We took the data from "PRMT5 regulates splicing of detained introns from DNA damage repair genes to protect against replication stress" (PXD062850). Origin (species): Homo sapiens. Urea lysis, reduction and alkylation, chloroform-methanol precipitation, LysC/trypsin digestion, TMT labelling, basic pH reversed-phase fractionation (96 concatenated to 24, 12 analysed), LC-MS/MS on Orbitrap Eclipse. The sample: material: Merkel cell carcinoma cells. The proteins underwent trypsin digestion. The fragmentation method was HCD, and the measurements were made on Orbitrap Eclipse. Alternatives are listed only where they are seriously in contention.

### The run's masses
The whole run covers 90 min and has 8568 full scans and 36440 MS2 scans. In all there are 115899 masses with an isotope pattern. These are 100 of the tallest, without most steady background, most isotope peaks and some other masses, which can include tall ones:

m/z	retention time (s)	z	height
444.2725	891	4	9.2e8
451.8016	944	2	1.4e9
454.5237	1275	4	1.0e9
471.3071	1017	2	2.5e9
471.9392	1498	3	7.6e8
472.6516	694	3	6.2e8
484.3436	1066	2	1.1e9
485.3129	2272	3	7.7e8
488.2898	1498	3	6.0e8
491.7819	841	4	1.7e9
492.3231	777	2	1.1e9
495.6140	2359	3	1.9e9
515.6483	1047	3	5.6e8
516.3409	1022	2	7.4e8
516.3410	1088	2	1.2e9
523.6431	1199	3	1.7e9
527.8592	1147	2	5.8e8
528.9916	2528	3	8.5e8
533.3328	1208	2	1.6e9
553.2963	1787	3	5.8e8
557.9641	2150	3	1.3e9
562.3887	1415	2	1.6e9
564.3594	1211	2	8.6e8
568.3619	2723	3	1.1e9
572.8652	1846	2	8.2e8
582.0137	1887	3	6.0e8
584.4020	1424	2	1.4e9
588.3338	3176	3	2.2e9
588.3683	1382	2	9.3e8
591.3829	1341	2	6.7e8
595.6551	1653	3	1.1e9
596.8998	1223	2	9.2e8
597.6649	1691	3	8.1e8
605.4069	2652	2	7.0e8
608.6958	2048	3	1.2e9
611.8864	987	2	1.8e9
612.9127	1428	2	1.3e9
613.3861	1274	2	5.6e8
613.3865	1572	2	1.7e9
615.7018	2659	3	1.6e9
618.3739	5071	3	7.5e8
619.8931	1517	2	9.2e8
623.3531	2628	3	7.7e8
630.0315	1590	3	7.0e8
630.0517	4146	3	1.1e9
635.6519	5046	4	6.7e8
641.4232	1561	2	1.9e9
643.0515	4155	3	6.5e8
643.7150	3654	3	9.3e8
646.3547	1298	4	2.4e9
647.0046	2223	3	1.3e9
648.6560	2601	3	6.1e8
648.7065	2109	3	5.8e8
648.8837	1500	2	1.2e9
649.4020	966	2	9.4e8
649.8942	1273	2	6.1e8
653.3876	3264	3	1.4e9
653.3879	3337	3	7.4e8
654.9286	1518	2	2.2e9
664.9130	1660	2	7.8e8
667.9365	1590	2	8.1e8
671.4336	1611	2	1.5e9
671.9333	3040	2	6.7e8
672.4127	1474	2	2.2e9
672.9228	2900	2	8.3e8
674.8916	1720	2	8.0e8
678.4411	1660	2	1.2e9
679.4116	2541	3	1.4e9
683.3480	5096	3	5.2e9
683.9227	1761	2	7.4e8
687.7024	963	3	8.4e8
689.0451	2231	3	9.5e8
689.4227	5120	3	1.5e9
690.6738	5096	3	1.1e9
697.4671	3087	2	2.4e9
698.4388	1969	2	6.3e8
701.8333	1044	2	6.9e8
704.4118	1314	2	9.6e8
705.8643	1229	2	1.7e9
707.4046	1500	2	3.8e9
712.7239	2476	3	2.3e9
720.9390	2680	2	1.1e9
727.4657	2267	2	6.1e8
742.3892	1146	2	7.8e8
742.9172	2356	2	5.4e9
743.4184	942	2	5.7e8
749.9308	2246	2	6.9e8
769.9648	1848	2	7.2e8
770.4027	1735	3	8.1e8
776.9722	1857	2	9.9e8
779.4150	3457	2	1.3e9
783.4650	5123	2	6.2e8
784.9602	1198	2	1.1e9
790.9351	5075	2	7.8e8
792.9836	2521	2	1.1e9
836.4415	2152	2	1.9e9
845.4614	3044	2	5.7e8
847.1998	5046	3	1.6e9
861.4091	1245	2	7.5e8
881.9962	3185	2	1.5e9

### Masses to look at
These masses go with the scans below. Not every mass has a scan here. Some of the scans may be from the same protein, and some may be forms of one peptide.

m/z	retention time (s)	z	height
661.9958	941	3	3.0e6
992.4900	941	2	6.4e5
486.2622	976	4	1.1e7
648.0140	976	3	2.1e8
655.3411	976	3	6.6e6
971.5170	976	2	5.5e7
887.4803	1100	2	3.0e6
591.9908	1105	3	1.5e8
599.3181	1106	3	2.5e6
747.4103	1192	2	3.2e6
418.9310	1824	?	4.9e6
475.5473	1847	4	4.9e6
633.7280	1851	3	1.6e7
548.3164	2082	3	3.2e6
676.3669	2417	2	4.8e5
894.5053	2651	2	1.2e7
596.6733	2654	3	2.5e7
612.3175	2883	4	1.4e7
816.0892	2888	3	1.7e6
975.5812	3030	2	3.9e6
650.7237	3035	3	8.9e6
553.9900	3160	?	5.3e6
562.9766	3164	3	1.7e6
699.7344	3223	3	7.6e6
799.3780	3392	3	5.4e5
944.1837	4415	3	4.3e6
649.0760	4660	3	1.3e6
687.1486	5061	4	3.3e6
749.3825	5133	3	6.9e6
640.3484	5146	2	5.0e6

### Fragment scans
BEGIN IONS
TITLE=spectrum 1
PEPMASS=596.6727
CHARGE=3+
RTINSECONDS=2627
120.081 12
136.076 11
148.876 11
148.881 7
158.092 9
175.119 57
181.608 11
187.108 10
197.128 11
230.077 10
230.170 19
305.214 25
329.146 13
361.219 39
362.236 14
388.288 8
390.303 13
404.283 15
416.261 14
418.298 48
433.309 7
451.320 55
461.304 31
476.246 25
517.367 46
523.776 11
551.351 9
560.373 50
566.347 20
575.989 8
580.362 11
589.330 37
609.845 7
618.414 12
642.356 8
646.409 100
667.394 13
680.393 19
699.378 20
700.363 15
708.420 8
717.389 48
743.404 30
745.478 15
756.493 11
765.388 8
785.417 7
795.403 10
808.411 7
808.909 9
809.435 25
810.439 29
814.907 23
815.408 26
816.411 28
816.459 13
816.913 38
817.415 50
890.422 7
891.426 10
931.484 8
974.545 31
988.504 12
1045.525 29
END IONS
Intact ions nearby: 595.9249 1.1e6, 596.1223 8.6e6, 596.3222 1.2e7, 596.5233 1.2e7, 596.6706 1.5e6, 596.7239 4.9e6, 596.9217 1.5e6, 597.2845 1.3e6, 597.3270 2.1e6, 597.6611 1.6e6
Rank 1: (tmtpro)-VFEELQATDK(tmtpro)
How sure: 90%
Fragment assignments:
- imm F, 120.081
- cleaved tag, 305.214
- b1, 404.283
- y1-H2O, 433.309
- y1, 451.320
- b2, 551.351
- y2, 566.347
- y3, 667.394
- b3, 680.393
- b4, 809.435
Looks chimeric with: (tmtpro)-LVEVGGDVQLDSVR (3+, m/z 597.34): y1 175.119, y3 361.219, y4 476.246, b2 517.367, y5 589.330, b3 646.409, y6 717.389, b4 745.478, y7 816.459, y8 931.484, b7 974.545, y9 988.504, y10 1045.525

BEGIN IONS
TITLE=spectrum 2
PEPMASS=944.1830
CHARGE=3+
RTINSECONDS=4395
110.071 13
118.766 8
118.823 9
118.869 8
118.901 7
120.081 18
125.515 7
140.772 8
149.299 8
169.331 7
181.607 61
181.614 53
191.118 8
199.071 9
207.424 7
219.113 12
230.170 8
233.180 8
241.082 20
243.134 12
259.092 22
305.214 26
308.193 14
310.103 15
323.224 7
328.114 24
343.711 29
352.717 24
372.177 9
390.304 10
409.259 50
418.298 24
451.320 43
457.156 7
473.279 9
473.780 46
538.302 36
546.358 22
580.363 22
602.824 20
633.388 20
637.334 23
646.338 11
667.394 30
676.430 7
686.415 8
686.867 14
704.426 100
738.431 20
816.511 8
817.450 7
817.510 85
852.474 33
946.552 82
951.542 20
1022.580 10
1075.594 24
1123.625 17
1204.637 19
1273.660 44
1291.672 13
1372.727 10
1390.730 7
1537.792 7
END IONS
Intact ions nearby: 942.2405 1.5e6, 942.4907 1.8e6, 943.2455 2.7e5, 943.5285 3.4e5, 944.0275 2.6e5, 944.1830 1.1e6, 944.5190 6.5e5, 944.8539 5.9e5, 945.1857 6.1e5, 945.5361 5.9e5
Rank 1: (tmtpro)-IQSALEEESVFAVTAVNASEK(tmtpro)
How sure: 99%
Fragment assignments:
- imm F, 120.081
- internal FA-CO, 191.118
- internal FA, 219.113
- internal EE-H2O, 241.082
- internal LE, 243.134
- internal EE, 259.092
- cleaved tag, 305.214
- internal LEE, 372.177
- a1, 390.304
- b1, 418.298
- y1, 451.320
- b2, 546.358
- y2, 580.363
- b3, 633.388
- y3, 667.394
- a4, 676.430
- b4-H2O, 686.415
- b4, 704.426
- y4, 738.431
- b5, 817.510
- y5, 852.474
- b6, 946.552
- y6, 951.542
- y7, 1022.580
- b7, 1075.594
- y8, 1123.625
- b8, 1204.637
- b9-H2O, 1273.660
- b9, 1291.672
- b10-H2O, 1372.727
- b10, 1390.730

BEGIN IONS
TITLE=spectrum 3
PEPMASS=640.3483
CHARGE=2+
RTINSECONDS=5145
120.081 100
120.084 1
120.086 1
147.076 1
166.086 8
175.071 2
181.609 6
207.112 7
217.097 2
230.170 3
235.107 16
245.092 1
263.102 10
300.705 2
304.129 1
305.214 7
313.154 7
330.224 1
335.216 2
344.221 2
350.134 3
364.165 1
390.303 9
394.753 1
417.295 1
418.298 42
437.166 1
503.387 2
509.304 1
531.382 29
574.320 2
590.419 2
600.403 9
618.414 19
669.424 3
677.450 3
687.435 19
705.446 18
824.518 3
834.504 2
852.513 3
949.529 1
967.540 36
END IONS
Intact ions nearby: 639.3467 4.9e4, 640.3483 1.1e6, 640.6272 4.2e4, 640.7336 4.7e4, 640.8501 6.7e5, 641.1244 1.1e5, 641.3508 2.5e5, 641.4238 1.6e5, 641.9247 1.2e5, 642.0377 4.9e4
Rank 1: (tmtpro)-LLSSFDFF
How sure: 99%
Fragment assignments:
- imm F, 120.081
- internal SS-CO, 147.076
- y1, 166.086
- internal SS, 175.071
- internal SF-CO, 207.112
- internal SF-H2O, 217.097
- internal SF, 235.107
- internal FD, 263.102
- cleaved tag, 305.214
- y2, 313.154
- internal SFD, 350.134
- a1, 390.303
- b1, 418.298
- internal SSFD, 437.166
- a2, 503.387
- b2, 531.382
- a3, 590.419
- b3-H2O, 600.403
- b3, 618.414
- a4, 677.450
- b4-H2O, 687.435
- b4, 705.446
- a5, 824.518
- b5-H2O, 834.504
- b5, 852.513
- b6-H2O, 949.529
- b6, 967.540

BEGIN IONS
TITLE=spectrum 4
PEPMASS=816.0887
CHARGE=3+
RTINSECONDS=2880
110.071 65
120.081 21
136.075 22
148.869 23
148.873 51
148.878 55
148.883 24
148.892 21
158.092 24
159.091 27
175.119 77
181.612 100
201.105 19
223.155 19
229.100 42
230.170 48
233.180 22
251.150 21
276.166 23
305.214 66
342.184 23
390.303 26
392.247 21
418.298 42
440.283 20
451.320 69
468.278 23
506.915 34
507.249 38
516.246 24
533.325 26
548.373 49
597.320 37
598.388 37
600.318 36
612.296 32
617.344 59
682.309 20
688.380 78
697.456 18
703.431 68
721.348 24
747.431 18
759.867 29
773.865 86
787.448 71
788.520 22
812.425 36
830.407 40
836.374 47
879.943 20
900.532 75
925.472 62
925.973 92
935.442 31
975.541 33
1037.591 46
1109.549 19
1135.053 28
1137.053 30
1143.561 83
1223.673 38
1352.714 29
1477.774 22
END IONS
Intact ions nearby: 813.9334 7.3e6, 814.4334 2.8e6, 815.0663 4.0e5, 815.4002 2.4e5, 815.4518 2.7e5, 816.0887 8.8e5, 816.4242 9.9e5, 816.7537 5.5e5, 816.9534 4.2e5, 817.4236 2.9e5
Rank 1: (tmtpro)-YEPERDEWHLVAPMLTR
How sure: 99%
Fragment assignments:
- imm H, 110.071
- imm Y, 136.075
- y1-NH3, 158.092
- imm W, 159.091
- y1, 175.119
- internal PM-CO, 201.105
- internal HL-CO, 223.155
- internal PM, 229.100
- internal HL, 251.150
- y2, 276.166
- cleaved tag, 305.214
- internal PML, 342.184
- a1, 440.283
- b1, 468.278
- b2, 597.320
- y5-NH3, 600.318
- b7++, 612.296
- y5, 617.344
- y6, 688.380
- b9++, 773.865
- y7, 787.448
- y13++, 812.425
- b10++, 830.407
- b11++, 879.943
- y8, 900.532
- y15++, 925.472
- y15++ isotope, 925.973
- y9, 1037.591
- y10, 1223.673
- y11, 1352.714

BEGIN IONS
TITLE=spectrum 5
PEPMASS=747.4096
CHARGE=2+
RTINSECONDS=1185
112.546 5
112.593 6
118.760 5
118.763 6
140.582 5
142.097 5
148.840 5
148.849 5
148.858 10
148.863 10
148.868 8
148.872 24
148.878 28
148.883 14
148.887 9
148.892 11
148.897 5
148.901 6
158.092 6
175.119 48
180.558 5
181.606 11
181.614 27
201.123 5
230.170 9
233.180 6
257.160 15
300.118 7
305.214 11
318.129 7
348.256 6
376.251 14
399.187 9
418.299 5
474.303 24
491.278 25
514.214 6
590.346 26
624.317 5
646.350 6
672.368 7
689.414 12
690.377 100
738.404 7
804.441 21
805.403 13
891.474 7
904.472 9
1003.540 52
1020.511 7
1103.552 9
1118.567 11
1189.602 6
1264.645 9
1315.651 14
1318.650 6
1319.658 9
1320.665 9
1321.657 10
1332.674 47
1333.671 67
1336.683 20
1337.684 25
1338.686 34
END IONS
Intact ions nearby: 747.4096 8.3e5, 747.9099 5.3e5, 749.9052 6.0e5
Rank 1: (tmtpro)-ADVVDSETVVR
How sure: 99%
Fragment assignments:
- y1-NH3, 158.092
- y1, 175.119
- internal TV, 201.123
- y2-NH3, 257.160
- internal SET-H2O, 300.118
- cleaved tag, 305.214
- internal SET, 318.129
- a1, 348.256
- b1, 376.251
- y4, 474.303
- b2, 491.278
- b3, 590.346
- y6-H2O, 672.368
- b4, 689.414
- y6, 690.377
- precursor-H2O++, 738.404
- b5, 804.441
- y7, 805.403
- b6, 891.474
- y8, 904.472
- y9, 1003.540
- b7, 1020.511
- b8-H2O, 1103.552
- y10, 1118.567

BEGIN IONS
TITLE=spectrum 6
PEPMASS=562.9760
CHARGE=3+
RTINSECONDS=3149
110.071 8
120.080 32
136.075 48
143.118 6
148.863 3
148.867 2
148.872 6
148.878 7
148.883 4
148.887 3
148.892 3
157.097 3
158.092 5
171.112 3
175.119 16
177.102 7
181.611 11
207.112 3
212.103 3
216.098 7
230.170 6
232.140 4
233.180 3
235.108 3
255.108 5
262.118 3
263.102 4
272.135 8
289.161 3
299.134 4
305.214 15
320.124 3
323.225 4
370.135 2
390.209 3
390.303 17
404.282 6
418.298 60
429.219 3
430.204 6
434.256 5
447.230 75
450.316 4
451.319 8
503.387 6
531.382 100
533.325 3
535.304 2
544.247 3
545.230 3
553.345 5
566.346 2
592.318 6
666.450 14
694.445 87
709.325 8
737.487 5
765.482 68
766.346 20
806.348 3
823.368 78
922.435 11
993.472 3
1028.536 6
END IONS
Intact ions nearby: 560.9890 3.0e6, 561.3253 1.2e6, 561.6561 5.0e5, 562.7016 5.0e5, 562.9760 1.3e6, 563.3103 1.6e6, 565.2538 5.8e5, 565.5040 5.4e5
Rank 1: (tmtpro)-LLYAVGGFDGTNR
How sure: 99%
Fragment assignments:
- imm F, 120.080
- imm Y, 136.075
- internal AV-CO, 143.118
- internal VG, 157.097
- y1-NH3, 158.092
- internal AV, 171.112
- y1, 175.119
- internal YA-CO, 207.112
- internal TN, 216.098
- internal YA, 235.108
- internal GGF, 262.118
- internal FD, 263.102
- y2-NH3, 272.135
- y2, 289.161
- cleaved tag, 305.214
- internal GFD, 320.124
- y3, 390.209
- a1, 390.303
- b1, 418.298
- y4-H2O, 429.219
- y4-NH3, 430.204
- y4, 447.230
- a2, 503.387
- b2, 531.382
- y5-H2O, 544.247
- y5-NH3, 545.230
- a3, 666.450
- b3, 694.445
- y6, 709.325
- a4, 737.487
- b4, 765.482
- y7, 766.346
- y8-NH3, 806.348
- y8, 823.368
- y9, 922.435
- y10, 993.472

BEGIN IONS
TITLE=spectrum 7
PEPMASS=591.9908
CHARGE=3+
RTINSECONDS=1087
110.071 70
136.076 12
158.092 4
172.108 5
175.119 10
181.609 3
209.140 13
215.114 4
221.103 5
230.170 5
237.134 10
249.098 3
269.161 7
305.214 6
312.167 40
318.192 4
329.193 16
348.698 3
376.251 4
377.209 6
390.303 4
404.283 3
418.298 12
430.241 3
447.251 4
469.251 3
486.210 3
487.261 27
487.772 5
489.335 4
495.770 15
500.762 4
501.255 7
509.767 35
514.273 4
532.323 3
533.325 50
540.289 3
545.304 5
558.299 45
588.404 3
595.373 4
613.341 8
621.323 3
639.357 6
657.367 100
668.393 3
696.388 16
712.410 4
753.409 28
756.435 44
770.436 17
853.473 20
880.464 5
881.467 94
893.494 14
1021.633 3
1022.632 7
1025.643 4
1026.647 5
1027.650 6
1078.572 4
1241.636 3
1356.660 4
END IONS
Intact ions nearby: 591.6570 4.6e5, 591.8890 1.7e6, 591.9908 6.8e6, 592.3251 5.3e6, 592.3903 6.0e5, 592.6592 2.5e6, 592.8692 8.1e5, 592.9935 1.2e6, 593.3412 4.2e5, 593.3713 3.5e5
Rank 1: (tmtpro)-LDYGQHVVAGTPGR
How sure: 99%
Fragment assignments:
- imm H, 110.071
- imm Y, 136.076
- y1-NH3, 158.092
- y1, 175.119
- internal HV-CO, 209.140
- y2-NH3, 215.114
- internal HV, 237.134
- cleaved tag, 305.214
- y3-NH3, 312.167
- y3, 329.193
- a1, 390.303
- b1, 418.298
- y4, 430.241
- y9++, 447.251
- y5-H2O, 469.251
- internal YGQH, 486.210
- y5, 487.261
- b6-H2O++, 500.762
- b6-NH3++, 501.255
- b6++, 509.767
- b2, 533.325
- y6-H2O, 540.289
- y6, 558.299
- y12++, 621.323
- y7-H2O, 639.357
- y7, 657.367
- a3, 668.393
- b3, 696.388
- b4, 753.409
- y8, 756.435
- a5, 853.473
- b5, 881.467
- y9, 893.494
- y11, 1078.572
- y12, 1241.636
- y13, 1356.660

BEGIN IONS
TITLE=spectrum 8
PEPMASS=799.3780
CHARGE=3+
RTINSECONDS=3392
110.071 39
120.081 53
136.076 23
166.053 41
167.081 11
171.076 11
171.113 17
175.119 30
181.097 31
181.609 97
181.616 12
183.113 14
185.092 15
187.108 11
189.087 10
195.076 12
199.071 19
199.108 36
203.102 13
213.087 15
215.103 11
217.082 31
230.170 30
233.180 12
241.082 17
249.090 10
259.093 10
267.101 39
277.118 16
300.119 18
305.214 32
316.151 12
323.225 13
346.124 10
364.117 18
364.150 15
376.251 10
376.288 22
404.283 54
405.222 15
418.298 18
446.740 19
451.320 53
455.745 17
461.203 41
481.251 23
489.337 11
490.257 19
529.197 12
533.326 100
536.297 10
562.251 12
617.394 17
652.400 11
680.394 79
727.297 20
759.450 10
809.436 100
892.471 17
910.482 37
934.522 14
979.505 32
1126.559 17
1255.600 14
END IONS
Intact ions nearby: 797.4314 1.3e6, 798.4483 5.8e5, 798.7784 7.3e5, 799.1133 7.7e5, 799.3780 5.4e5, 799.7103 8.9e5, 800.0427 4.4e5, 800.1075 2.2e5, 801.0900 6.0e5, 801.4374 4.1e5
Rank 1: (tmtpro)-VEFETSEEVDVTPTFDTM(ox)
How sure: 90%
Fragment assignments:
- imm F, 120.081
- y1, 166.053
- internal TS-H2O, 171.076
- internal TP-CO, 171.113
- internal TP-H2O, 181.097
- internal VD-CO, 187.108
- internal TS, 189.087
- internal SE-H2O, 199.071
- internal TP, 199.108
- y2-CH4SO, 203.102
- internal VD, 215.103
- internal SE, 217.082
- internal EE-H2O, 241.082
- y2-H2O, 249.090
- internal EE, 259.093
- y2, 267.101
- internal EF, 277.118
- cleaved tag, 305.214
- internal DVT, 316.151
- internal SEE, 346.124
- y3-H2O, 364.117
- internal TFD, 364.150
- a1, 376.288
- b1, 404.283
- internal PTFD, 461.203
- y4, 529.197
- b2, 533.326
- internal PTFDT, 562.251
- a3, 652.400
- b3, 680.394
- y6, 727.297
- b4, 809.436
- b5-H2O, 892.471
- b5, 910.482
- b6-H2O, 979.505
- b7, 1126.559
- b8, 1255.600

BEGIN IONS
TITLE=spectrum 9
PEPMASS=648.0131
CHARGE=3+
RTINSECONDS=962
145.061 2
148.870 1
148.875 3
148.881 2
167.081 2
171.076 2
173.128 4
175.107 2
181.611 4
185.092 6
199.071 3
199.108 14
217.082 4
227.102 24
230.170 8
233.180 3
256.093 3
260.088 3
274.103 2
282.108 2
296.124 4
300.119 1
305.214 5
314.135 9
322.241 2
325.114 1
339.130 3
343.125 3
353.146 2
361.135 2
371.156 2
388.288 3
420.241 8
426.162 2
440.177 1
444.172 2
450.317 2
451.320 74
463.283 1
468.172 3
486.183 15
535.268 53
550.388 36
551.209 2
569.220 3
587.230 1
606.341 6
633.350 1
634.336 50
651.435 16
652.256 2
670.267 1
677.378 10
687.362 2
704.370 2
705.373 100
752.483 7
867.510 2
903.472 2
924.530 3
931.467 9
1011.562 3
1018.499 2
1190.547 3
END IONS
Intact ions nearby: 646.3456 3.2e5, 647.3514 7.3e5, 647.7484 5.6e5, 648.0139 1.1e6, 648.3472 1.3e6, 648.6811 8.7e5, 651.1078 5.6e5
Rank 1: (tmtpro)-DDVAPESGDTTVK(tmtpro)
How sure: 99%
Fragment assignments:
- internal SG, 145.061
- internal ES-H2O, 199.071
- internal PE-CO, 199.108
- internal ES, 217.082
- internal PE, 227.102
- internal ESG-H2O, 256.093
- internal SGD, 260.088
- internal ESG, 274.103
- internal PES-H2O, 296.124
- cleaved tag, 305.214
- internal PES, 314.135
- internal SGDT, 361.135
- internal PESG, 371.156
- b1, 420.241
- y1, 451.320
- internal PESGD, 486.183
- b2, 535.268
- y2, 550.388
- internal PESGDT, 587.230
- a3, 606.341
- b3, 634.336
- y3, 651.435
- a4, 677.378
- b4-H2O, 687.362
- b4, 705.373
- y4, 752.483
- y5, 867.510
- a6, 903.472
- y6, 924.530
- b6, 931.467
- y7, 1011.562
- b7, 1018.499
- b9, 1190.547

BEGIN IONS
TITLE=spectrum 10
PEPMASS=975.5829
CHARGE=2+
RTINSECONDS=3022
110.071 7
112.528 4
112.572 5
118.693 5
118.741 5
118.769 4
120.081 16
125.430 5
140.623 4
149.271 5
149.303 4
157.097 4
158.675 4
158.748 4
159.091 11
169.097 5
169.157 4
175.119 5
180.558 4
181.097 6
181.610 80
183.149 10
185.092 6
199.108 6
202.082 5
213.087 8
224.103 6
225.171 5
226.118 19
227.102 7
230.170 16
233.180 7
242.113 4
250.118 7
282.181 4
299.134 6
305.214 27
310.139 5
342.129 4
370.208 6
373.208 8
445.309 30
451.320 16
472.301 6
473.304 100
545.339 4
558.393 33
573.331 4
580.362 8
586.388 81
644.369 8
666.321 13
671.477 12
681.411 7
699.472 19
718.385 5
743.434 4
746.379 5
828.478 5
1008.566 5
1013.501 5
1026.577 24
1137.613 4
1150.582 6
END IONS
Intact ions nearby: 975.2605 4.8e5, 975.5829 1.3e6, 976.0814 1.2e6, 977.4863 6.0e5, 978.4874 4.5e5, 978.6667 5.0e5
Rank 1: (tmtpro)-PALIPQPTFTEK(tmtpro)
How sure: 99%
Fragment assignments:
- imm F, 120.081
- internal PT-H2O, 181.097
- internal PT, 199.108
- internal PQ, 226.118
- cleaved tag, 305.214
- a2, 445.309
- y1, 451.320
- b2, 473.304
- a3, 558.393
- y2, 580.362
- b3, 586.388
- a4, 671.477
- y3, 681.411
- b4, 699.472
- y4, 828.478
- y6-H2O, 1008.566
- y6, 1026.577
- y7-NH3, 1137.613

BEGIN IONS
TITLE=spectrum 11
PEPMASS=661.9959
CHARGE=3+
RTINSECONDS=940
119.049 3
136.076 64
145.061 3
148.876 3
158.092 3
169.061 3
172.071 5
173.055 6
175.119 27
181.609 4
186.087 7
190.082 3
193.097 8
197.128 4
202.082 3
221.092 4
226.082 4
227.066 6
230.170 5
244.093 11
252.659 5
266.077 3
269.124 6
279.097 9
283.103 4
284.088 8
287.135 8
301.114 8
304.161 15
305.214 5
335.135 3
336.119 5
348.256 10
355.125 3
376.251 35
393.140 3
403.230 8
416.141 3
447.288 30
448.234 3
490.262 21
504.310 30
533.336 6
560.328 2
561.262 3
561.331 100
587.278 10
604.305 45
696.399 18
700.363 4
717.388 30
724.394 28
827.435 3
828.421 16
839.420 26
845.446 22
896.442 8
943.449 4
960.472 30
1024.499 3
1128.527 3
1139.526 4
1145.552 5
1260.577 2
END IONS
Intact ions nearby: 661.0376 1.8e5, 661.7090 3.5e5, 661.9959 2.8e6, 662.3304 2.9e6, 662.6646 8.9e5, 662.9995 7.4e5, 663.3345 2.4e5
Rank 1: (tmtpro)-AAGGYDGQDQLNSVER
How sure: 99%
Fragment assignments:
- imm Y, 136.076
- internal DG-CO, 145.061
- y1-NH3, 158.092
- internal DG, 173.055
- y1, 175.119
- internal GQ, 186.087
- internal GY-CO, 193.097
- internal NS, 202.082
- internal GY, 221.092
- internal QD, 244.093
- internal YD, 279.097
- y2-NH3, 287.135
- internal DGQ, 301.114
- y2, 304.161
- cleaved tag, 305.214
- internal GYD, 336.119
- a1, 348.256
- b1, 376.251
- internal GGYD, 393.140
- y3, 403.230
- internal DGQD, 416.141
- b2, 447.288
- y4, 490.262
- b3, 504.310
- a4, 533.336
- b4, 561.331
- y5-NH3, 587.278
- y5, 604.305
- a5, 696.399
- y6-NH3, 700.363
- y6, 717.388
- b5, 724.394
- y7-H2O, 827.435
- y7-NH3, 828.421
- b6, 839.420
- y7, 845.446
- b7, 896.442
- y8-NH3, 943.449
- y8, 960.472
- b8, 1024.499
- y10-NH3, 1128.527
- b9, 1139.526
- y10, 1145.552
- y11, 1260.577

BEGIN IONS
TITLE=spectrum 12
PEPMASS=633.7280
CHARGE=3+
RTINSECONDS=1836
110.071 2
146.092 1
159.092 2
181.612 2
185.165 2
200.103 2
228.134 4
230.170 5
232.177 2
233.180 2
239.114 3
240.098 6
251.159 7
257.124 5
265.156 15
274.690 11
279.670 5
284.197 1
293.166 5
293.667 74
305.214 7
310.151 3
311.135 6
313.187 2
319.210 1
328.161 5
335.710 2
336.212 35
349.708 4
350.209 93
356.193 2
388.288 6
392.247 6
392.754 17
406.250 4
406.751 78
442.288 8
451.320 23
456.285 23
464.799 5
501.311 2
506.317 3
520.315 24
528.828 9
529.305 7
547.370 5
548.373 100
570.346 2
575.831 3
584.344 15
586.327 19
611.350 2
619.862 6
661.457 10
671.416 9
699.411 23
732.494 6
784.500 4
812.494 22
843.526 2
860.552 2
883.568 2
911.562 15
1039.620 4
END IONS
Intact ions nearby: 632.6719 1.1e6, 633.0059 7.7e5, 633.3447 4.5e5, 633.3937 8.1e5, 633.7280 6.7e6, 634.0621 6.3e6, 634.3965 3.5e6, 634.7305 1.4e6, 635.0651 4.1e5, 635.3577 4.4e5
Rank 1: (tmtpro)-SHGLLVQQALPK(tmtpro)
How sure: 99%
Fragment assignments:
- imm H, 110.071
- internal QA, 200.103
- internal VQ, 228.134
- internal QQ, 257.124
- b2++, 265.156
- y2++, 274.690
- internal GLL, 284.197
- b3++, 293.667
- cleaved tag, 305.214
- internal QAL, 313.187
- internal QQA, 328.161
- b4++, 350.209
- internal VQQ, 356.193
- b1, 392.247
- b5++, 406.751
- y1, 451.320
- b6++, 456.285
- a2, 501.311
- b7++, 520.315
- b2, 529.305
- y2, 548.373
- b8-NH3++, 575.831
- b8++, 584.344
- b3, 586.327
- b9-NH3++, 611.350
- b9++, 619.862
- y3, 661.457
- a4, 671.416
- b4, 699.411
- y4, 732.494
- a5, 784.500
- b5, 812.494
- y5-NH3, 843.526
- y5, 860.552
- a6, 883.568
- b6, 911.562
- b7, 1039.620

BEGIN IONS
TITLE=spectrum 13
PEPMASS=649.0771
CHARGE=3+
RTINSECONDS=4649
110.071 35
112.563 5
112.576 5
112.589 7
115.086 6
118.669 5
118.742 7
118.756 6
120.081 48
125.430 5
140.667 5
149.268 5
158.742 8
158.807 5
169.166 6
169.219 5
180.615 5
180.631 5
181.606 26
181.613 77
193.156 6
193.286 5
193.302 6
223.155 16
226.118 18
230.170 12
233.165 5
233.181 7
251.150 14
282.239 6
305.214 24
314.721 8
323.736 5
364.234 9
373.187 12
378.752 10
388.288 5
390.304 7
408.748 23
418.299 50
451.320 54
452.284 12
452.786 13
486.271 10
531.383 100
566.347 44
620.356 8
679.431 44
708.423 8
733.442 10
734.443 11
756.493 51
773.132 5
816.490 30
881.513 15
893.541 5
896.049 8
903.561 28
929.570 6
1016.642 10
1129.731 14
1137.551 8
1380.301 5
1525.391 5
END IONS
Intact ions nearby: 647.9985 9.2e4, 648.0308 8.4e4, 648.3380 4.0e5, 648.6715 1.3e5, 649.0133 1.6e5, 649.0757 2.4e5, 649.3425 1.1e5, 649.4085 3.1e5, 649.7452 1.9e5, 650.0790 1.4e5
Rank 1: (tmtpro)-LLPQFLLHLDK(tmtpro)
How sure: 99%
Fragment assignments:
- imm H, 110.071
- imm F, 120.081
- internal LH-CO, 223.155
- internal PQ, 226.118
- internal LH, 251.150
- cleaved tag, 305.214
- internal LLH, 364.234
- internal PQF, 373.187
- a1, 390.304
- y4++, 408.748
- b1, 418.299
- y1, 451.320
- internal LPQF, 486.271
- b2, 531.383
- y2, 566.347
- y3, 679.431
- b4, 756.493
- y4, 816.490
- b5, 903.561
- y5, 929.570
- b6, 1016.642
- b7, 1129.731

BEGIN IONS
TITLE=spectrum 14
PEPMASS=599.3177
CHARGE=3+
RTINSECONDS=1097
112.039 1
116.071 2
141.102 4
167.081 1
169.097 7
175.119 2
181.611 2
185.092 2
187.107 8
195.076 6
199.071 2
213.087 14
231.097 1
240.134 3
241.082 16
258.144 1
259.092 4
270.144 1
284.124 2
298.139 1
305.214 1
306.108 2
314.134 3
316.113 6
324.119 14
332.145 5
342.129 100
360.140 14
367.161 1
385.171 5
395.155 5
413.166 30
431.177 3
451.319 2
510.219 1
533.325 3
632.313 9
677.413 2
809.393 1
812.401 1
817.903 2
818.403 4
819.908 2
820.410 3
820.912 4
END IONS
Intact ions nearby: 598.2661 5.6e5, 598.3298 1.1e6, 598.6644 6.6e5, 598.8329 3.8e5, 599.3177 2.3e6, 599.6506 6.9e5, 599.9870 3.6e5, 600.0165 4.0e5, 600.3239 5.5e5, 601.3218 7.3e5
Rank 1: not identified

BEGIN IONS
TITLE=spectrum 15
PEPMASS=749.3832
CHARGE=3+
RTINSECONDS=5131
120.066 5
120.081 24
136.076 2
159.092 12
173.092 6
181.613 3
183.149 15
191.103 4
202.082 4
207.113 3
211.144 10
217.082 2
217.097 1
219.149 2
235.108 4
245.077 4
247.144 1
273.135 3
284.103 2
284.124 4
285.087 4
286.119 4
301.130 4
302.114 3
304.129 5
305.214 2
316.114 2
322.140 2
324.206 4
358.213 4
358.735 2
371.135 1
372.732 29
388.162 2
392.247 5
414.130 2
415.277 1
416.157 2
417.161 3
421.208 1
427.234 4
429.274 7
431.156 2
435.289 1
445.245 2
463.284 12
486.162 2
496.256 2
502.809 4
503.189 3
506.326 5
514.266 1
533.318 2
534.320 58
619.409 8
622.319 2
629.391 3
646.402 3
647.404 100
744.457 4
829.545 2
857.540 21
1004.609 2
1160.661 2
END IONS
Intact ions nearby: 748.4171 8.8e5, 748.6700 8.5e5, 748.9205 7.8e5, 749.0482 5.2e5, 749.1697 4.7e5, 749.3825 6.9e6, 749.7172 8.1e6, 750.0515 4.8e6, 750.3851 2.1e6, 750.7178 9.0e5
Rank 1: (tmtpro)-SAALPIFSSFVSNWDEAT
How sure: 99%
Fragment assignments:
- y1, 120.066
- imm F, 120.081
- imm W, 159.092
- y2-H2O, 173.092
- internal LP-CO, 183.149
- y2, 191.103
- internal SN, 202.082
- internal FS-CO, 207.113
- internal LP, 211.144
- internal DE-CO, 217.082
- internal FS-H2O, 217.097
- internal FV-CO, 219.149
- internal FS, 235.108
- internal DE, 245.077
- internal FV, 247.144
- internal NW-CO, 273.135
- internal NW, 301.130
- internal WD, 302.114
- internal FSS-H2O, 304.129
- cleaved tag, 305.214
- internal DEA, 316.114
- internal FSS, 322.140
- internal PIF, 358.213
- internal SNW, 388.162
- b1, 392.247
- internal NWD, 416.157
- y4-H2O, 417.161
- internal SSFV, 421.208
- internal WDE, 431.156
- a2, 435.289
- internal PIFS, 445.245
- b2, 463.284
- internal SNWD, 503.189
- a3, 506.326
- b3, 534.320
- a4, 619.409
- b4-H2O, 629.391
- b4, 647.404
- b5, 744.457
- a6, 829.545
- b6, 857.540
- b7, 1004.609
- b9-H2O, 1160.661

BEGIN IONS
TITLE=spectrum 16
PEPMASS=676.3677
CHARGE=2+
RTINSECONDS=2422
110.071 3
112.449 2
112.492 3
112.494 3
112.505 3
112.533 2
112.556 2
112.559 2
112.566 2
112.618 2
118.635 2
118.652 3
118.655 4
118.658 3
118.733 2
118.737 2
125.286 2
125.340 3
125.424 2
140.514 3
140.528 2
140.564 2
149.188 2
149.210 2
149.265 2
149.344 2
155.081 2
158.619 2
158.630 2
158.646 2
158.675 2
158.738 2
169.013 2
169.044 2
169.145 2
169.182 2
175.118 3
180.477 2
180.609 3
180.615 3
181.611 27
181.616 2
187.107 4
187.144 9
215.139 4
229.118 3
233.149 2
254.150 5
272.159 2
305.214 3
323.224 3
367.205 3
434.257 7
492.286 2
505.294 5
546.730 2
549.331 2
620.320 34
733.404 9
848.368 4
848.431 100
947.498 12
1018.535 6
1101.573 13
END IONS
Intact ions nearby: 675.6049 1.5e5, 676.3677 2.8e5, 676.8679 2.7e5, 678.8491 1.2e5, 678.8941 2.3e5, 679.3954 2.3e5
Rank 1: (tmtpro)-EADLDVATIT
How sure: 99%
Fragment assignments:
- y2-H2O, 215.139
- internal DL, 229.118
- y2, 233.149
- internal VAT-H2O, 254.150
- internal VAT, 272.159
- cleaved tag, 305.214
- b1, 434.257
- b2, 505.294
- b3, 620.320
- b4, 733.404
- b5, 848.431
- b6, 947.498
- b7, 1018.535
- b8-H2O, 1101.573

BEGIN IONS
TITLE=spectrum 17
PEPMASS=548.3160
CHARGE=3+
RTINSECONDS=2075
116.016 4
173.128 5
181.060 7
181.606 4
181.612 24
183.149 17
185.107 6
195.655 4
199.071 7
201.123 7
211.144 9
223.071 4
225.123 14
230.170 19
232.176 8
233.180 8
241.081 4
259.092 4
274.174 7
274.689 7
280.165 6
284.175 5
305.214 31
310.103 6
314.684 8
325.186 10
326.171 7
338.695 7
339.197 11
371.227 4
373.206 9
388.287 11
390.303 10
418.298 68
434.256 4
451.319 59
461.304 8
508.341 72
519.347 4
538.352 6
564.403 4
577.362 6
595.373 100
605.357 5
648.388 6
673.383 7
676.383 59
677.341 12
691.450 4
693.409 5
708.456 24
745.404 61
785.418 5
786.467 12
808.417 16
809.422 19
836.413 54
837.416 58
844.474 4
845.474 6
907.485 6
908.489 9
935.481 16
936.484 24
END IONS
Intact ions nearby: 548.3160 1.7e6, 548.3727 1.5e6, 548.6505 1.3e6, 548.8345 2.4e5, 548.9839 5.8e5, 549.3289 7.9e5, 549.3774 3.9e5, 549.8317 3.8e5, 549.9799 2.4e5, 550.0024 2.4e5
Rank 1: (tmtpro)-IEEC(cam)VLSGK(tmtpro)
How sure: 99%
Fragment assignments:
- internal LS-CO, 173.128
- internal LS, 201.123
- internal EE-H2O, 241.081
- internal EE, 259.092
- cleaved tag, 305.214
- a1, 390.303
- b1, 418.298
- y1, 451.319
- y2, 508.341
- a2, 519.347
- y3-H2O, 577.362
- y3, 595.373
- a3, 648.388
- b3, 676.383
- y4, 708.456
- a4, 808.417
- b4, 836.413
- b4 isotope, 837.416
- a5, 907.485
- b5, 935.481

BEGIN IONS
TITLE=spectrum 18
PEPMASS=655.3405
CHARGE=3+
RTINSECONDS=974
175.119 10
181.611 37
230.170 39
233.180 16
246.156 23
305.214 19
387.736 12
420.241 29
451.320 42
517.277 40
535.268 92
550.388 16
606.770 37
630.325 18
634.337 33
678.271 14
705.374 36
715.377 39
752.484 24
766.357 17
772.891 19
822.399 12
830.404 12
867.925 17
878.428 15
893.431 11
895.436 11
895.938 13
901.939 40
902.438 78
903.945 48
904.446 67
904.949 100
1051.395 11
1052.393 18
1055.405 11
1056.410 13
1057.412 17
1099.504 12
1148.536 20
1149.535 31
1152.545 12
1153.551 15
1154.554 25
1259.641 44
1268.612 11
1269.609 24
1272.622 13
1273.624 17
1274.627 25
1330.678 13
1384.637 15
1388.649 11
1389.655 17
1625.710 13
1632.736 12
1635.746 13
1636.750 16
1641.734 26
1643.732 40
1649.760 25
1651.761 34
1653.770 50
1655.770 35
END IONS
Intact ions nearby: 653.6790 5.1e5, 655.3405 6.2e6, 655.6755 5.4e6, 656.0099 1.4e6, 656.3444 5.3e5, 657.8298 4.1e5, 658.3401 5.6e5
Relative to scan 9, the neutral mass is about 21.98 Da heavier. Recurring here: that scan's b1, b2, b3, b4, y1, y2 and y4.
Rank 1: (tmtpro)-DDVAPESGDTTVK(tmtpro) and a sodium ion in place of a proton (+21.982 Da), position not fixed by the fragments
How sure: 90%
Fragment assignments:
- cleaved tag, 305.214
- b1, 420.241
- y1, 451.320
- y7++, 517.277
- b2, 535.268
- y2, 550.388
- y9++, 630.325
- b3, 634.337
- b4, 705.374
- y11++, 715.377
- y4, 752.484
- y12++, 772.891
- y9, 1259.641
- y10, 1330.678

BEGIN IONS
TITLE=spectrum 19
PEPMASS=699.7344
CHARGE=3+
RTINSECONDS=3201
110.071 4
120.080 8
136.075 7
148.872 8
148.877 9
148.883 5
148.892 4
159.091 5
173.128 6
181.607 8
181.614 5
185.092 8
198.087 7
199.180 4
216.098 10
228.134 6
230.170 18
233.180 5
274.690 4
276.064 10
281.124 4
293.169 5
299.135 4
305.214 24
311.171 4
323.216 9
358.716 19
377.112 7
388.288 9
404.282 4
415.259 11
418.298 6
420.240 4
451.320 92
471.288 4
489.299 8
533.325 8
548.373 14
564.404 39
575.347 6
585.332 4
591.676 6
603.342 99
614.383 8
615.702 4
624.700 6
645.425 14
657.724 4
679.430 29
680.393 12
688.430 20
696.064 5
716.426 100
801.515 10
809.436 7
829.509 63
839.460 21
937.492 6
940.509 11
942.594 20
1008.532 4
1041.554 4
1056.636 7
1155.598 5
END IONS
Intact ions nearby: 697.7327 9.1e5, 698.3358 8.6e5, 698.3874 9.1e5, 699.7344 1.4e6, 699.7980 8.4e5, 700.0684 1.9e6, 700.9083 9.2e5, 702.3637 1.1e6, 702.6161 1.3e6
Rank 1: (tmtpro)-PSNLLLNTTC(cam)DLK(tmtpro)
How sure: 90%
Could also be: (tmtpro)-PSNLLINTTC(cam)DLK(tmtpro), probability 10%
Leucine and isoleucine cannot be told apart here.
Fragment assignments (top candidate):
- internal NT-H2O, 198.087
- internal NT, 216.098
- internal NL, 228.134
- internal C(cam)D, 276.064
- cleaved tag, 305.214
- internal TC(cam)D, 377.112
- y1, 451.320
- b2-H2O, 471.288
- b2, 489.299
- y2, 564.404
- a3, 575.347
- b3-H2O, 585.332
- b3, 603.342
- y3, 679.430
- a4, 688.430
- b4, 716.426
- a5, 801.515
- b5, 829.509
- y4, 839.460
- y5, 940.509
- b6, 942.594
- y6, 1041.554
- b7, 1056.636
- y7, 1155.598

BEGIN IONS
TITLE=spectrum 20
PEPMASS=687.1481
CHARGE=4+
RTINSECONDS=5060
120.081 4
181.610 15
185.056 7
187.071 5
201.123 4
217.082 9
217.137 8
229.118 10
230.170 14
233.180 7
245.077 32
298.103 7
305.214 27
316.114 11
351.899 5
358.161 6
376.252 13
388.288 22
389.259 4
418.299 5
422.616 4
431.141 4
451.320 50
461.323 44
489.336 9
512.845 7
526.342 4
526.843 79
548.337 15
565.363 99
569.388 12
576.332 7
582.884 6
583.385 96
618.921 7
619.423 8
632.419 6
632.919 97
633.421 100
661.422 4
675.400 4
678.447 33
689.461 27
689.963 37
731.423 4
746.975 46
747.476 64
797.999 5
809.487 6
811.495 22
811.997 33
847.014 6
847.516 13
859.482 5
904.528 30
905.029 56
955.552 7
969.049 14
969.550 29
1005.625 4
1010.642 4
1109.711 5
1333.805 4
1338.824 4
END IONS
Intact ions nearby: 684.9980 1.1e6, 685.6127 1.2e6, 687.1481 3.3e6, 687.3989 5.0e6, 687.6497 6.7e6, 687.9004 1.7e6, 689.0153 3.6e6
Rank 1: (tmtpro)-AIK(tmtpro)MLVLDEADEMLNK(tmtpro)
How sure: 99%
Fragment assignments:
- internal AD, 187.071
- internal LD-CO, 201.123
- internal DE-CO, 217.082
- internal LD, 229.118
- internal DE, 245.077
- internal DEA-H2O, 298.103
- cleaved tag, 305.214
- internal DEA, 316.114
- internal LDE, 358.161
- b1, 376.252
- internal DEAD, 431.141
- y1, 451.320
- b3++, 461.323
- b2, 489.336
- b4++, 526.843
- y2-NH3, 548.337
- y2, 565.363
- b5++, 583.385
- b6++, 632.919
- b6++ isotope, 633.421
- y3-NH3, 661.422
- y3, 678.447
- b7++, 689.461
- b7++ isotope, 689.963
- b8++, 746.975
- b8++ isotope, 747.476
- y4, 809.487
- b9++, 811.495
- b9++ isotope, 811.997
- b10++, 847.014
- b11++, 904.528
- b11++ isotope, 905.029
- b12++, 969.049
- b12++ isotope, 969.550

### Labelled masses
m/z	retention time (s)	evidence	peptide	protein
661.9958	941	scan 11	(tmtpro)-AAGGYDGQDQLNSVER	KEAP1
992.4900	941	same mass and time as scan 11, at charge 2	(tmtpro)-AAGGYDGQDQLNSVER	KEAP1
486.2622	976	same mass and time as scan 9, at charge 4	(tmtpro)-DDVAPESGDTTVK(tmtpro)	RSL1D1
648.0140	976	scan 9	(tmtpro)-DDVAPESGDTTVK(tmtpro)	RSL1D1
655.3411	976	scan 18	(tmtpro)-DDVAPESGDTTVK(tmtpro) plus a sodium ion in place of a proton (+21.982 Da), site not determined	RSL1D1
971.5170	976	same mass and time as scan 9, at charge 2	(tmtpro)-DDVAPESGDTTVK(tmtpro)	RSL1D1
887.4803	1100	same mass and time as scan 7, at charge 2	(tmtpro)-LDYGQHVVAGTPGR	EIF4A3
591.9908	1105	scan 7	(tmtpro)-LDYGQHVVAGTPGR	EIF4A3
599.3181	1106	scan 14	unassigned	-
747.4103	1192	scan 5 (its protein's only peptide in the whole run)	(tmtpro)-ADVVDSETVVR	ESRP2 (rests on one peptide)
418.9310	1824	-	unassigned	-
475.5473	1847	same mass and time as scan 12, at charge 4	(tmtpro)-SHGLLVQQALPK(tmtpro)	NT5C3A
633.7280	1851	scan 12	(tmtpro)-SHGLLVQQALPK(tmtpro)	NT5C3A
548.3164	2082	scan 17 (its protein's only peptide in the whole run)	(tmtpro)-IEEC(cam)VLSGK(tmtpro)	SEMA3F (rests on one peptide)
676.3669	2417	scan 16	(tmtpro)-EADLDVATIT	NUP107
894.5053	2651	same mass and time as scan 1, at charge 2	(tmtpro)-VFEELQATDK(tmtpro)	NUP107
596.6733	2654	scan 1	(tmtpro)-VFEELQATDK(tmtpro)	NUP107
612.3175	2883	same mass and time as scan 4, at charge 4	(tmtpro)-YEPERDEWHLVAPMLTR	KEAP1
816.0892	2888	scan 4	(tmtpro)-YEPERDEWHLVAPMLTR	KEAP1
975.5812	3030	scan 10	(tmtpro)-PALIPQPTFTEK(tmtpro)	NUP107
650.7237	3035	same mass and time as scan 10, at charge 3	(tmtpro)-PALIPQPTFTEK(tmtpro)	NUP107
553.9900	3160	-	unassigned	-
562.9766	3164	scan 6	(tmtpro)-LLYAVGGFDGTNR	KEAP1
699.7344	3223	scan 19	(tmtpro)-PSNLLLNTTC(cam)DLK(tmtpro)	MAPK1 (or a close relative)
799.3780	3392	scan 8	(tmtpro)-VEFETSEEVDVTPTFDTM(ox)	EIF4A3
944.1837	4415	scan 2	(tmtpro)-IQSALEEESVFAVTAVNASEK(tmtpro)	NUP107
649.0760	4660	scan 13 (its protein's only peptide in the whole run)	(tmtpro)-LLPQFLLHLDK(tmtpro)	CARNMT1 (rests on one peptide)
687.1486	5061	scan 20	(tmtpro)-AIK(tmtpro)MLVLDEADEMLNK(tmtpro)	EIF4A3
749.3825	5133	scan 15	(tmtpro)-SAALPIFSSFVSNWDEAT	RSL1D1
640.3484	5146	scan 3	(tmtpro)-LLSSFDFF	RSL1D1

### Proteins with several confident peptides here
- Scans 1, 2, 10 and 16: 4 peptides of Nuclear pore complex protein Nup107 (NUP107, P57740). These scans cover residues 230-250, 492-501, 627-636 and 774-785 of its 925 residues.
- Scans 3, 9, 15 and 18: 3 peptides of Ribosomal L1 domain-containing protein 1 (RSL1D1, O76021). These scans cover residues 148-155, 258-275 and 319-331 of its 490 residues.
- Scans 4, 6 and 11: 3 peptides of Kelch-like ECH-associated protein 1 (KEAP1, Q14145). These scans cover residues 443-459, 471-483 and 521-536 of its 624 residues.
- Scans 7, 8 and 20: 3 peptides of Eukaryotic initiation factor 4A-III (EIF4A3, P38919). These scans cover residues 26-43, 153-166 and 180-195 of its 411 residues.